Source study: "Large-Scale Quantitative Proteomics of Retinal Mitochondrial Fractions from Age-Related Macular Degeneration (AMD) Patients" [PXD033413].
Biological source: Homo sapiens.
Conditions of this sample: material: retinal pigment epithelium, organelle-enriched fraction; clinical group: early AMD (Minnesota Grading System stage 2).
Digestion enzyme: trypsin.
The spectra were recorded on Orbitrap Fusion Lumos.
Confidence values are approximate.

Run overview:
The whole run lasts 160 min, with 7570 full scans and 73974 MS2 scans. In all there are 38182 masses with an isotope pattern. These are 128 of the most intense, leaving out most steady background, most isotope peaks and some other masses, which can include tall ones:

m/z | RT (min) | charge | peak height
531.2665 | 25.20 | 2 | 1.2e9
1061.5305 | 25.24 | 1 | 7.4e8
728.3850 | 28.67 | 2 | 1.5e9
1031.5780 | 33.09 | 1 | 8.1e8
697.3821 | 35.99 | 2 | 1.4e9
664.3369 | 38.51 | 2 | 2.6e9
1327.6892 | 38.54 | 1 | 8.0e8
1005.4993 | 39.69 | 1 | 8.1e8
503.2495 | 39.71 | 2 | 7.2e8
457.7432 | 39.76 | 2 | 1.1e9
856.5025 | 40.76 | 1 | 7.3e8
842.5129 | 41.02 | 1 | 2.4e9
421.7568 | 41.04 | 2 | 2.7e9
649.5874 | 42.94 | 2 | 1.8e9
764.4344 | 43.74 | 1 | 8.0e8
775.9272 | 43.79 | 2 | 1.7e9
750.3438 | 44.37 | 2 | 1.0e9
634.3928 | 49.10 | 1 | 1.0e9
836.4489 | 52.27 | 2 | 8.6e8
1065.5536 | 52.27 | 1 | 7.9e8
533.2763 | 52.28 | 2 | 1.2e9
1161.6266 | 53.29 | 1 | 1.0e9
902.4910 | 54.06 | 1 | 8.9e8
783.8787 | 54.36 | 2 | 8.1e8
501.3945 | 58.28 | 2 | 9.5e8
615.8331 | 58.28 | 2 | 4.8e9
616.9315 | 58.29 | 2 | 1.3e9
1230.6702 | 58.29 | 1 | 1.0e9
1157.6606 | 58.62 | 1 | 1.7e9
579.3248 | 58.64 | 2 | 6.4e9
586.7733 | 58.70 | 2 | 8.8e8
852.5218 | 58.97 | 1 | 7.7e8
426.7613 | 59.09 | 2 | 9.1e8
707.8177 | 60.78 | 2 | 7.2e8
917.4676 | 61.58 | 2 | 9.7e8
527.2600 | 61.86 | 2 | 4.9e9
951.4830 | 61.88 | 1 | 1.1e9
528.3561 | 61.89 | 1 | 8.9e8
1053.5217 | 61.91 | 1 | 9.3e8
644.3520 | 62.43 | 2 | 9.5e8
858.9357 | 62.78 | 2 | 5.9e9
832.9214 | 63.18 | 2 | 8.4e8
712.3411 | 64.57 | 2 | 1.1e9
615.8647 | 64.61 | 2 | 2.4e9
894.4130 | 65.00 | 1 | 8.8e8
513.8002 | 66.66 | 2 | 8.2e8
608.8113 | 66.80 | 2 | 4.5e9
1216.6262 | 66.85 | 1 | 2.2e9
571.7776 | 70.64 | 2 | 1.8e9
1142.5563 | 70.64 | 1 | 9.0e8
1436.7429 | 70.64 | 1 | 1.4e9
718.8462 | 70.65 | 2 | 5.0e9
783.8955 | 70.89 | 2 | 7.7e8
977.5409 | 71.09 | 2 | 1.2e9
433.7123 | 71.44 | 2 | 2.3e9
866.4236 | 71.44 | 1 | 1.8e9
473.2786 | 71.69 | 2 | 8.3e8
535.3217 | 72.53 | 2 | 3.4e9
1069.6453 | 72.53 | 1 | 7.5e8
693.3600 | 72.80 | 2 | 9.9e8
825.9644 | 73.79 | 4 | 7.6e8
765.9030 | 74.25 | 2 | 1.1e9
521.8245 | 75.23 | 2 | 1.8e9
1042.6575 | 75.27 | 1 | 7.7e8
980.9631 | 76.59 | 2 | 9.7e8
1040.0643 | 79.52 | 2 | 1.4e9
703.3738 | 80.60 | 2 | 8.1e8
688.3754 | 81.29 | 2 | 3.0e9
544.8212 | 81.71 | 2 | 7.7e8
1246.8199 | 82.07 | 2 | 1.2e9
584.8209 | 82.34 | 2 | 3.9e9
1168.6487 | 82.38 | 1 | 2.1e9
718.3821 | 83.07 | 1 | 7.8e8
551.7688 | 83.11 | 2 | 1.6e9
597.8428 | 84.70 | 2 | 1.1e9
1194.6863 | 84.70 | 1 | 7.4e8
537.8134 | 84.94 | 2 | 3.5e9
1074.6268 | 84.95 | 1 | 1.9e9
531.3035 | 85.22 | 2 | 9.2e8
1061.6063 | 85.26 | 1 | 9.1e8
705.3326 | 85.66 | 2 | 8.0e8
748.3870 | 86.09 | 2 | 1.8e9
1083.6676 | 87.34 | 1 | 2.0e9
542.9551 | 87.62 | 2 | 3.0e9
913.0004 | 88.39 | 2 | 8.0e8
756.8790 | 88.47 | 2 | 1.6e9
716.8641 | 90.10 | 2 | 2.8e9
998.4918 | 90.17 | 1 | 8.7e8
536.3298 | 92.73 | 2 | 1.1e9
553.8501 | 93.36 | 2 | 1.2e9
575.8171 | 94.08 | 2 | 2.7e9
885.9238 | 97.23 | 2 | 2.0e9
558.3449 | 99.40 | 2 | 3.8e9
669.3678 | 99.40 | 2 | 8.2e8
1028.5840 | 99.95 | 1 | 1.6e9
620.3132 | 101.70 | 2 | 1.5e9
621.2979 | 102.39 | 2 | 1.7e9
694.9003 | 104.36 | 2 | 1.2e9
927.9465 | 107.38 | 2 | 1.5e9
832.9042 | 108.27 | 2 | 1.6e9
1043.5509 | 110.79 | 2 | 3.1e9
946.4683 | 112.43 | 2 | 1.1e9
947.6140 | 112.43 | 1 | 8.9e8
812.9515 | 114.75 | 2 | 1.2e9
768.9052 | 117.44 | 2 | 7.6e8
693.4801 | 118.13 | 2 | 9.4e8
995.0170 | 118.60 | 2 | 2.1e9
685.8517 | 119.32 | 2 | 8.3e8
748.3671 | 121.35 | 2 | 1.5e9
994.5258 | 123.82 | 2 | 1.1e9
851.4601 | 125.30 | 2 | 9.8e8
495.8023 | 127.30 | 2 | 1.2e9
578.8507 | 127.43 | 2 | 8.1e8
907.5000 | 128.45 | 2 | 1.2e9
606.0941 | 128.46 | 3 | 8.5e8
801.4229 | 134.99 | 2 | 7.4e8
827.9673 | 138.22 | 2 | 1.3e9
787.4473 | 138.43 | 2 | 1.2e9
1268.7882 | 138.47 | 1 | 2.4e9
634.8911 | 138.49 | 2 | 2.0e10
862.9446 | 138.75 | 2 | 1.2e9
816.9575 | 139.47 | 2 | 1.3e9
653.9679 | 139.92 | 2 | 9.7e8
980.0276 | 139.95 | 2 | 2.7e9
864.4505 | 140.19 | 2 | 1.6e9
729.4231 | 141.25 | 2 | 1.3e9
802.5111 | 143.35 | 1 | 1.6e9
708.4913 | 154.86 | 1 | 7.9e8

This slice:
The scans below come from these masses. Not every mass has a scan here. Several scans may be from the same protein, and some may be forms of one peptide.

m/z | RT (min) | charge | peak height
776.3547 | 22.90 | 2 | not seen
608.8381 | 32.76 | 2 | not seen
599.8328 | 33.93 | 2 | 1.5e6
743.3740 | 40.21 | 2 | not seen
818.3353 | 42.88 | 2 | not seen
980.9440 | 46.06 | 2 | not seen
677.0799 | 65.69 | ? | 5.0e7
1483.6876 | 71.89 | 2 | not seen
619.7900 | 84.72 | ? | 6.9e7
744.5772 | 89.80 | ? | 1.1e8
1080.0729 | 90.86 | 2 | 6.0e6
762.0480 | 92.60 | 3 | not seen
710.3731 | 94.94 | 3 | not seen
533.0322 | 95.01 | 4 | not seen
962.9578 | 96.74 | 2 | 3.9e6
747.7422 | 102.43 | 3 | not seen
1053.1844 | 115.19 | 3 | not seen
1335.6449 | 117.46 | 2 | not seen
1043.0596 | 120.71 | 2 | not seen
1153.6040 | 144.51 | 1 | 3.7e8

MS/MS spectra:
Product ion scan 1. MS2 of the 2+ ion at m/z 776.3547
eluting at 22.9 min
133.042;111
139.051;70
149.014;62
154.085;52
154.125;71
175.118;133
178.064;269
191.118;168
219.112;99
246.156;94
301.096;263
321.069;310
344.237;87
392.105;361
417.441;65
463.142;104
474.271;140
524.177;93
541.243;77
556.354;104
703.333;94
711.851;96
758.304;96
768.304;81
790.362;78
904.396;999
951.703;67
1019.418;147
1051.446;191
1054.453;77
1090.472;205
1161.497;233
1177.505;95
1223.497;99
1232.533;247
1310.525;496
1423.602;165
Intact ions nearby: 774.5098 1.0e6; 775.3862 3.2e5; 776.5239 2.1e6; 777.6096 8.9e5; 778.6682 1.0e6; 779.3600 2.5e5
Likeliest peptide: KISGDTC(cam)SGGDVEAR - high, 99%
Ions assigned: 175.118 [y1+], 246.156 [y2+], 474.271 [y4+], 703.333 [y7+], 790.362 [y8+], 1051.446 [y10+], 1223.497 [y12+], 1310.525 [y13+], 1423.602 [y14+], 1177.505 [b12+], 133.042 [Imm-C(cam)]

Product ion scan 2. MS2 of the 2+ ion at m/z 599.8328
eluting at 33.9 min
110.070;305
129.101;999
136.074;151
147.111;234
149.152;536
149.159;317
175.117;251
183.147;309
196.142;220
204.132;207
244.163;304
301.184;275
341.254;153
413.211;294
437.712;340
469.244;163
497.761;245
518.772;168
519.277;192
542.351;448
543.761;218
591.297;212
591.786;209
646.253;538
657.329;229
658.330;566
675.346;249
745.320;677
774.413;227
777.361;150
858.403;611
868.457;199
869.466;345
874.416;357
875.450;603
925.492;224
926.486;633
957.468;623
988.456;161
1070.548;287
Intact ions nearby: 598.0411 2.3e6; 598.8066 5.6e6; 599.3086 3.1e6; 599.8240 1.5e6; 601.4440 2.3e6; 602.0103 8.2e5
Likeliest peptide: KLVIVGD(-h2o)GAC(cam)GK - fairly high, 85%; something unlisted - very low, 15%
Ions assigned: 147.111 [y1+], 204.132 [y2+], 646.253 [y7+], 745.320 [y8+], 858.403 [y9+], 957.468 [y10+], 1070.548 [y11+], 341.254 [b3+], 129.101 [y1-H2O+]

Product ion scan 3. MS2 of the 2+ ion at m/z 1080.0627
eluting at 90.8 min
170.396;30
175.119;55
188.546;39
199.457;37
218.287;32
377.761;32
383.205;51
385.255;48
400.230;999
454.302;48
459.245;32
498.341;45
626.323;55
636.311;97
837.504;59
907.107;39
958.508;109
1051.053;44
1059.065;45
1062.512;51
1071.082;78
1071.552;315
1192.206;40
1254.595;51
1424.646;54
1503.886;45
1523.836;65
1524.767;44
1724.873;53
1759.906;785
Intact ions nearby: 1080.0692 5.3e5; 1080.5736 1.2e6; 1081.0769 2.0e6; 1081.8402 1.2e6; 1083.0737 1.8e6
Likeliest peptide: RKDPELWGSVLLESNPYR - fairly high, 90%
Ions assigned: 175.119 [y1+], 636.311 [y5+], 1759.906 [y15+], 400.230 [b3+], 626.323 [b5+], 1523.836 [b13+], 1724.873 [b15+], 383.205 [b3-NH3+], 1071.552 [precursor-NH3++]

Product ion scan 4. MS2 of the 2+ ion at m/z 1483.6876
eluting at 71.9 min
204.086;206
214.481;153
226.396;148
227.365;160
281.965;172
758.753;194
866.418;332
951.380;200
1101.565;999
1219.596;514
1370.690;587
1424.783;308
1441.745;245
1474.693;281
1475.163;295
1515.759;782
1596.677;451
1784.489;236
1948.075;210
Likeliest peptide: MPTFESEETKDTEAPTAPQNSQLTWK - low, 60%; something unlisted - low, 40%
Ions assigned: 1101.565 [y9+], 1370.690 [y12+], 1441.745 [y13+], 951.380 [b8+], 1596.677 [b14+], 1474.693 [precursor-H2O++], 1475.163 [precursor-NH3++]

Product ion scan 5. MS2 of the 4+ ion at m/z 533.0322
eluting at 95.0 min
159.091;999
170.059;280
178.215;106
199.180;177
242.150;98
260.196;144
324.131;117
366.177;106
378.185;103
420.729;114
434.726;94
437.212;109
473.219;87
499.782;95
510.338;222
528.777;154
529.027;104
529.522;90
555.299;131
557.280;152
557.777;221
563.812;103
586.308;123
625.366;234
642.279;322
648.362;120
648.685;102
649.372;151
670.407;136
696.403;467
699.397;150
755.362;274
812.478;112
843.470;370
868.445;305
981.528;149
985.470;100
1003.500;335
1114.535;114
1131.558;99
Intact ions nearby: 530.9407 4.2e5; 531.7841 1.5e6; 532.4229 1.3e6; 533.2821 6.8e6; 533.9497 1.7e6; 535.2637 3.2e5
Likeliest peptide: WPTHHLLIQC(cam)FADHILK - high, 99%
Ions assigned: 260.196 [y2+], 510.338 [y4+], 625.366 [y5+], 696.403 [y6+], 843.470 [y7+], 1003.500 [y8+], 1131.558 [y9+], 499.782 [b8++], 563.812 [b9++], 1114.535 [y9-NH3+], 557.280 [y9-H2O++], 555.299 [b9-NH3++], 528.777 [precursor-NH3++++], 242.150 [internal-IQ], 324.131 [internal-ADH], 366.177 [internal-DHI], 437.212 [internal-ADHI], 586.308 [internal-PTHHL], 699.397 [internal-PTHHLL], 159.091 [Imm-W], 529.027 [precursor-NH3++++ iso1]

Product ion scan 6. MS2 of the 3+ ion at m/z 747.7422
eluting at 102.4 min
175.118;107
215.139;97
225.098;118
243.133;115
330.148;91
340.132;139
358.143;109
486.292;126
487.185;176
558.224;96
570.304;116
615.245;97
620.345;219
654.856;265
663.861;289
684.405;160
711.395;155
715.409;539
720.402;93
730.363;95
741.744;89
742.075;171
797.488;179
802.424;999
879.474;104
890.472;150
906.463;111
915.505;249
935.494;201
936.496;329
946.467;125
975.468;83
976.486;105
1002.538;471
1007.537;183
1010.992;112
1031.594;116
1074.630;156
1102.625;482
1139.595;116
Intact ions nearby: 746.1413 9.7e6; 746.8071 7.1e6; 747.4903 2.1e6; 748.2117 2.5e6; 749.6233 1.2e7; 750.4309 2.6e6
Likeliest peptide: RSEVVILFSAHSLPMSVVNR - fairly high, 90%
Ions assigned: 175.118 [y1+], 802.424 [y7+], 915.505 [y8+], 1002.538 [y9+], 1139.595 [y10+], 570.304 [y10++], 684.405 [b6+], 797.488 [b7+], 1031.594 [b9+], 1102.625 [b10+], 620.345 [b11++], 663.861 [b12++], 720.402 [b13++], 654.856 [b12-H2O++], 711.395 [b13-H2O++], 1074.630 [a10+], 741.744 [precursor-H2O+++], 742.075 [precursor-NH3+++], 225.098 [internal-HS]

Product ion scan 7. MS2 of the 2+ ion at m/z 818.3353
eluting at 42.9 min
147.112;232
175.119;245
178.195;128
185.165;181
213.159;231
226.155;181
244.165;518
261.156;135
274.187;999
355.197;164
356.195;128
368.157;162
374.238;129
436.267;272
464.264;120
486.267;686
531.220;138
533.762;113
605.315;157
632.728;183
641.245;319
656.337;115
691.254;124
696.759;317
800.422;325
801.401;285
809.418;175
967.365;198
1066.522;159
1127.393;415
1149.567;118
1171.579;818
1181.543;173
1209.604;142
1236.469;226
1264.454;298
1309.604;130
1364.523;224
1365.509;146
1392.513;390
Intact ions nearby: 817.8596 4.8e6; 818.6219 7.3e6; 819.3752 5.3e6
Likeliest peptide: C(pyrocam)DRFEFEC(cam)HQPK - medium, 70%; something unlisted - very low, 30%
Ions assigned: 147.112 [y1+], 244.165 [y2+], 691.254 [b5+], 967.365 [b7+], 1127.393 [b8+], 1264.454 [b9+], 632.728 [b9++], 1392.513 [b10+], 696.759 [b10++], 226.155 [y2-H2O+], 355.197 [y3-NH3+], 1364.523 [a10+]

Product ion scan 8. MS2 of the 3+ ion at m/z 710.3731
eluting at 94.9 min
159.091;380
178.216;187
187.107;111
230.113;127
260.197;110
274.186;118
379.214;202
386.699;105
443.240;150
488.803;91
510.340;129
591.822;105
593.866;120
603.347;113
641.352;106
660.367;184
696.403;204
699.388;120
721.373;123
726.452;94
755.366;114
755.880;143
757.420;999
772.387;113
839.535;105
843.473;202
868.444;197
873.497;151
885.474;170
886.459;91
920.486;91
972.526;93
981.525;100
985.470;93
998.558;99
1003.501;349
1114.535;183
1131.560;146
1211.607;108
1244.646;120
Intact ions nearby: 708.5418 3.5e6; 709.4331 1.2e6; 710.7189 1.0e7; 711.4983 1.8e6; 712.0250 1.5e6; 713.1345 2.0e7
The same neutral mass as scan 5, at another charge and at about the same time. The peaks in common include that scan's y2+, y4+, y6+, y7+, y8+ and y9+.
Likeliest peptide: WPTHHLLIQC(cam)FADHILK - high, 99%
Ions assigned: 260.197 [y2+], 510.340 [y4+], 696.403 [y6+], 843.473 [y7+], 1003.501 [y8+], 1131.560 [y9+], 1244.646 [y10+], 772.387 [b6+], 386.699 [b6++], 885.474 [b7+], 443.240 [b7++], 998.558 [b8+], 1114.535 [y9-NH3+], 159.091 [Imm-W]

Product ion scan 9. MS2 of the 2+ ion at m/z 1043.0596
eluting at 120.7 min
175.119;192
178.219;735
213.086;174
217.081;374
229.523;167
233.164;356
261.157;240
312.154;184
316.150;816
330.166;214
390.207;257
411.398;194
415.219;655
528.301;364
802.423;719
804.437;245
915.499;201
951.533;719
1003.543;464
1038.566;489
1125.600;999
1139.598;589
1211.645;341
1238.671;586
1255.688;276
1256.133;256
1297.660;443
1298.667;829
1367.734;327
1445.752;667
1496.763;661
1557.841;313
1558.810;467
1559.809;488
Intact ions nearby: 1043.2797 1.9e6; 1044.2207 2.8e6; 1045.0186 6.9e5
Compared with scan 6, this peptide measures about 156.10 Da lighter. Recurring here: that scan's y1+, y7+, y8+ and y10+. Shifted by that mass: that scan's b6+ to 528.301 (b5+ here).
Likeliest peptide: SEVVILFSAHSLPMSVVNR - high, 99%
Ions assigned: 175.119 [y1+], 802.423 [y7+], 915.499 [y8+], 1139.598 [y10+], 1297.660 [y12+], 217.081 [b2+], 316.150 [b3+], 415.219 [b4+], 528.301 [b5+]
Likely also present: LFETVEELSSPLTAHVTGR [z=2] - 261.157 [b2+], 951.533 [y9+], 1038.566 [y10+], 1125.600 [y11+], 1496.763 [y14+]

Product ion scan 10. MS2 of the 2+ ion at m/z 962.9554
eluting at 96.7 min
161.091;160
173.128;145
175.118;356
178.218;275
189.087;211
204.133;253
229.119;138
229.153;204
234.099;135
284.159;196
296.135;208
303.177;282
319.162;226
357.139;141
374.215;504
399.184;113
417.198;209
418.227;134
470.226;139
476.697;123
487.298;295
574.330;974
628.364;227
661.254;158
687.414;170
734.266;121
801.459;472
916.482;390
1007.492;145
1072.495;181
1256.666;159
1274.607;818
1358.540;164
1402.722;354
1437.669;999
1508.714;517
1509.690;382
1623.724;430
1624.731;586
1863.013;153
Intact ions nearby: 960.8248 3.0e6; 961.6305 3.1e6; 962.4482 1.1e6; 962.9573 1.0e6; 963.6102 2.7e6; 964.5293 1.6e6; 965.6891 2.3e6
Likeliest peptide: TSIDAYD(-h2o)NFDNISLAQR - fairly high, 85%; something unlisted - very low, 15%
Ions assigned: 175.118 [y1+], 303.177 [y2+], 374.215 [y3+], 487.298 [y4+], 574.330 [y5+], 687.414 [y6+], 801.459 [y7+], 916.482 [y8+], 1274.607 [y11+], 1437.669 [y12+], 1508.714 [y13+], 1623.724 [y14+], 189.087 [b2+], 417.198 [b4+], 284.159 [b3-H2O+], 399.184 [b4-H2O+], 470.226 [b5-H2O+], 161.091 [a2+], 229.119 [internal-ID], 1624.731 [y14+ iso1]

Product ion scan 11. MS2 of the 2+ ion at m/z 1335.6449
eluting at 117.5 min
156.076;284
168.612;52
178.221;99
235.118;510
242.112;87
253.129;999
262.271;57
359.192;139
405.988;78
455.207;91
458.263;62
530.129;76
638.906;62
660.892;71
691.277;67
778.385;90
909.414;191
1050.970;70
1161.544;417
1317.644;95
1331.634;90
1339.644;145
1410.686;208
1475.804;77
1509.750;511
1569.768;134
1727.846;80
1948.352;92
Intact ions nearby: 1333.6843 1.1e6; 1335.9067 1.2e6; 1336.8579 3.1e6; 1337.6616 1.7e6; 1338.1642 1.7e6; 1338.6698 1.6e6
Likeliest peptide: TTGVVLDSGDGVTHAVPIYEGFAMPH - fairly high, 90%
Ions assigned: 156.076 [y1+], 253.129 [y2+], 455.207 [y4+], 1161.544 [y10+], 1331.634 [y12+], 1569.768 [y14+], 359.192 [b4+], 458.263 [b5+], 1339.644 [b14+], 1410.686 [b15+], 1509.750 [b16+], 235.118 [y2-H2O+], 242.112 [b3-H2O+]

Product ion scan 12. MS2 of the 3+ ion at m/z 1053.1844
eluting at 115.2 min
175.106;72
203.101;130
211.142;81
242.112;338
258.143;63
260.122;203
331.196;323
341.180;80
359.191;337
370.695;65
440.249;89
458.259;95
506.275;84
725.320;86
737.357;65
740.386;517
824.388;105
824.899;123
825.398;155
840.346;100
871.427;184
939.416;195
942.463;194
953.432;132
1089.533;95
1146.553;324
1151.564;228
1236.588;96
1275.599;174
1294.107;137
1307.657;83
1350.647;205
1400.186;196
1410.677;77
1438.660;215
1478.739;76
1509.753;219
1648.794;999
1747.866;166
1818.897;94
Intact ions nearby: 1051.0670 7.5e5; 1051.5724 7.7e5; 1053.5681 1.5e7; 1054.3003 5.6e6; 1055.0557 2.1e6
Compared with scan 11, the neutral mass is about 487.26 Da heavier. The peaks in common include that scan's b4+, b5+, b15+ and b16+. Moved by the same mass: that scan's y2+ to 740.386 (y6+ here), y4+ to 942.463 (y8+ here), y10+ to 1648.794 (y14+ here), y12+ to 1818.897 (y16+ here).
Likeliest peptide: TTGVVLDSGDGVTHAVPIYEGFAMPHSIMR - high, 99%
Ions assigned: 506.275 [y4+], 740.386 [y6+], 370.695 [y6++], 871.427 [y7+], 942.463 [y8+], 1089.533 [y9+], 1146.553 [y10+], 1275.599 [y11+], 1438.660 [y12+], 1648.794 [y14+], 824.899 [y14++], 1747.866 [y15+], 1818.897 [y16+], 1236.588 [y23++], 1294.107 [y24++], 1350.647 [y25++], 1400.186 [y26++], 203.101 [b2+], 260.122 [b3+], 359.191 [b4+], 458.259 [b5+], 1410.677 [b15+], 1509.753 [b16+], 242.112 [b3-H2O+], 341.180 [b4-H2O+], 440.249 [b5-H2O+], 175.106 [a2+], 331.196 [a4+], 211.142 [internal-PI], 258.143 [internal-TGV], 825.398 [y14++ iso1]

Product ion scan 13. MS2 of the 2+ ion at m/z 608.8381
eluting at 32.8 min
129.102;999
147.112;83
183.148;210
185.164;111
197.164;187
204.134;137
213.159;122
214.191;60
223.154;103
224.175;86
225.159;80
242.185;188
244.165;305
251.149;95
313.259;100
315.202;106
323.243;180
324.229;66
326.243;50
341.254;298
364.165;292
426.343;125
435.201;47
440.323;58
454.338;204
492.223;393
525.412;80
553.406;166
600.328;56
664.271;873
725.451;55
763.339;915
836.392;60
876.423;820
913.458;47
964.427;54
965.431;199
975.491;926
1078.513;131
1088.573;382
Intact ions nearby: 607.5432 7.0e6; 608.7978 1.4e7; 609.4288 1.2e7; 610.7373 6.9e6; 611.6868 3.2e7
Compared with scan 2, this peptide measures about 18.01 Da heavier. Recurring here: scan 2's b3+, y1+ and y2+. Moved by the same mass: that scan's y7+ to 664.271, y8+ to 763.339, y9+ to 876.423, y10+ to 975.491, y11+ to 1088.573.
Likeliest peptide: KLVIVGDGAC(cam)GK - high, 99%
Ions assigned: 147.112 [y1+], 204.134 [y2+], 364.165 [y3+], 435.201 [y4+], 492.223 [y5+], 664.271 [y7+], 763.339 [y8+], 876.423 [y9+], 975.491 [y10+], 1088.573 [y11+], 242.185 [b2+], 341.254 [b3+], 454.338 [b4+], 553.406 [b5+], 725.451 [b7+], 129.102 [y1-H2O+], 224.175 [b2-H2O+], 225.159 [b2-NH3+], 323.243 [b3-H2O+], 324.229 [b3-NH3+], 214.191 [a2+], 313.259 [a3+], 426.343 [a4+], 525.412 [a5+], 600.328 [precursor-NH3++], 185.164 [internal-LV-CO], 213.159 [internal-LV], 326.243 [internal-LVI]

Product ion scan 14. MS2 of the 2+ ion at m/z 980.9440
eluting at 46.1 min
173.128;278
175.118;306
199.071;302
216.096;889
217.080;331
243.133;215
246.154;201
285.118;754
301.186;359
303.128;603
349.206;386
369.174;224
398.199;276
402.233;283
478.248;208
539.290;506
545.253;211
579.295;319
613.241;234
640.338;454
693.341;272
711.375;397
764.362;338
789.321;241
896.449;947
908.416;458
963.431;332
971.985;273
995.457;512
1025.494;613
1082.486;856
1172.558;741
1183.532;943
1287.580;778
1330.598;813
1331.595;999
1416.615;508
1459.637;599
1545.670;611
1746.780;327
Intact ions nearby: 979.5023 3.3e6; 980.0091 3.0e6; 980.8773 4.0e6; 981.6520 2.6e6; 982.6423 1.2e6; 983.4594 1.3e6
Likeliest peptide: SQSLEEDFEGQATHTGPK - high, 99%
Ions assigned: 301.186 [y3+], 402.233 [y4+], 539.290 [y5+], 640.338 [y6+], 711.375 [y7+], 896.449 [y9+], 1025.494 [y10+], 1172.558 [y11+], 1287.580 [y12+], 1416.615 [y13+], 1545.670 [y14+], 216.096 [b2+], 303.128 [b3+], 545.253 [b5+], 789.321 [b7+], 199.071 [b2-NH3+], 285.118 [b3-H2O+], 398.199 [b4-H2O+], 243.133 [internal-LE]
Likely also present: SENGLEFTSSGSANTETTK [z=2] - 217.080 [b2+], 349.206 [y3+], 478.248 [y4+], 579.295 [y5+], 693.341 [y6+], 995.457 [y10+], 1082.486 [y11+], 1183.532 [y12+], 1330.598 [y13+], 1459.637 [y14+]

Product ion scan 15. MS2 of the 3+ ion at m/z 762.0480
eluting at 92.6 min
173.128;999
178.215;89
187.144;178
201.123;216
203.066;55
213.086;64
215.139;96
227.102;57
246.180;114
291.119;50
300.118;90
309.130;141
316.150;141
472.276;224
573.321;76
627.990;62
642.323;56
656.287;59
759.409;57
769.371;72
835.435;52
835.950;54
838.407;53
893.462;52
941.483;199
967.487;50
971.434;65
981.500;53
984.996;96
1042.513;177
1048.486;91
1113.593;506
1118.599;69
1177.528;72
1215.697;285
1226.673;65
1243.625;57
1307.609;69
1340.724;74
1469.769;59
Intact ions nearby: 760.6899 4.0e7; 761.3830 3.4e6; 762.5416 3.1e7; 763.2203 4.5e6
Likeliest peptide: SIDSPDSLENIPEKWTPEVK - high, 99%
Ions assigned: 246.180 [y2+], 472.276 [y4+], 573.321 [y5+], 759.409 [y6+], 1113.593 [y9+], 1226.673 [y10+], 1340.724 [y11+], 1469.769 [y12+], 835.435 [y14++], 941.483 [y16++], 984.996 [y17++], 1042.513 [y18++], 201.123 [b2+], 316.150 [b3+], 173.128 [a2+], 203.066 [internal-DS], 213.086 [internal-PD], 227.102 [internal-PE], 300.118 [internal-DSP], 642.323 [internal-PEKWT], 656.287 [internal-PDSLEN]

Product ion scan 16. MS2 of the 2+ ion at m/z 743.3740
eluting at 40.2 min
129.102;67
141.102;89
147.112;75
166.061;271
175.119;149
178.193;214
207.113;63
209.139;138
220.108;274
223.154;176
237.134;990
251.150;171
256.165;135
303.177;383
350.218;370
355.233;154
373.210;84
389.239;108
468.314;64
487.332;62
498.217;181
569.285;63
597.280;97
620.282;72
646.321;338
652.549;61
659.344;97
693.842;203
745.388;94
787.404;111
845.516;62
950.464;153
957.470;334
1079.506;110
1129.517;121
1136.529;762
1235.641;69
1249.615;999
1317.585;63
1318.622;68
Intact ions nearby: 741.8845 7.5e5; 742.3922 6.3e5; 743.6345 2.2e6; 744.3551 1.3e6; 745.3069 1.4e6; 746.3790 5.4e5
Likeliest peptide: VHLGEYQAAVDGAR - high, 99%
Ions assigned: 175.119 [y1+], 303.177 [y3+], 659.344 [y7+], 787.404 [y8+], 950.464 [y9+], 1079.506 [y10+], 1136.529 [y11+], 1249.615 [y12+], 693.842 [y13++], 237.134 [b2+], 350.218 [b3+], 209.139 [a2+], 223.154 [internal-HL-CO], 251.150 [internal-HL]

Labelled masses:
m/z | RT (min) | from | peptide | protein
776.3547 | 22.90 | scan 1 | KISGDTC(cam)SGGDVEAR | SORL1
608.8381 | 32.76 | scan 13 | KLVIVGDGAC(cam)GK | RHOA (or a close relative)
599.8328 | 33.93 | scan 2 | KLVIVGD(-h2o)GAC(cam)GK | RHOA (or a close relative)
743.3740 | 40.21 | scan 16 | VHLGEYQAAVDGAR | CLTC
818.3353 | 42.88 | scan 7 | C(pyrocam)DRFEFEC(cam)HQPK (uncertain) | SORL1, if the peptide is right
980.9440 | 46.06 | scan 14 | SQSLEEDFEGQATHTGPK | PDC
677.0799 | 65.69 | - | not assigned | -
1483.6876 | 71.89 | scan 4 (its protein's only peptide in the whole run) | MPTFESEETKDTEAPTAPQNSQLTWK (uncertain) | STRN3, if the peptide is right (rests on one peptide)
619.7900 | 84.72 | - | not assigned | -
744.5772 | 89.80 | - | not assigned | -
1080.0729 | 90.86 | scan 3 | RKDPELWGSVLLESNPYR | CLTC
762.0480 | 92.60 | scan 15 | SIDSPDSLENIPEKWTPEVK | RHOA (or a close relative)
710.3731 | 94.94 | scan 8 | WPTHHLLIQC(cam)FADHILK | FECH
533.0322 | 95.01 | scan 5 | WPTHHLLIQC(cam)FADHILK | FECH
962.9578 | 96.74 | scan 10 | TSIDAYD(-h2o)NFDNISLAQR | CLTC
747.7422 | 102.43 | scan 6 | RSEVVILFSAHSLPMSVVNR | FECH
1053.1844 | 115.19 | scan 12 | TTGVVLDSGDGVTHAVPIYEGFAMPHSIMR | ACTR1A (or a close relative)
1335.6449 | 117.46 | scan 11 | TTGVVLDSGDGVTHAVPIYEGFAMPH | ACTR1A (or a close relative)
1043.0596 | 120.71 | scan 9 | SEVVILFSAHSLPMSVVNR | FECH
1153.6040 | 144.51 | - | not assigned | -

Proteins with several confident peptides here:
- Scans 2, 13 and 15: 2 peptides of Transforming protein RhoA (RHOA, P61586). These scans cover residues 7-18 and 85-104 of its 193 residues. Each could also come from a close relative.
- Scans 3, 10 and 16: 3 peptides of Clathrin heavy chain 1 (CLTC, Q00610). These scans cover residues 950-967, 1232-1245 and 1482-1498 of its 1675 residues.
- Scans 5, 6, 8 and 9: 3 peptides of Ferrochelatase, mitochondrial (FECH, P22830). These scans cover residues 227-243 and 253-272 of its 423 residues.
- Scans 11 and 12: 2 peptides of Alpha-centractin (ACTR1A, P61163). These scans cover residues 153-182 of its 376 residues. Each could also come from a close relative.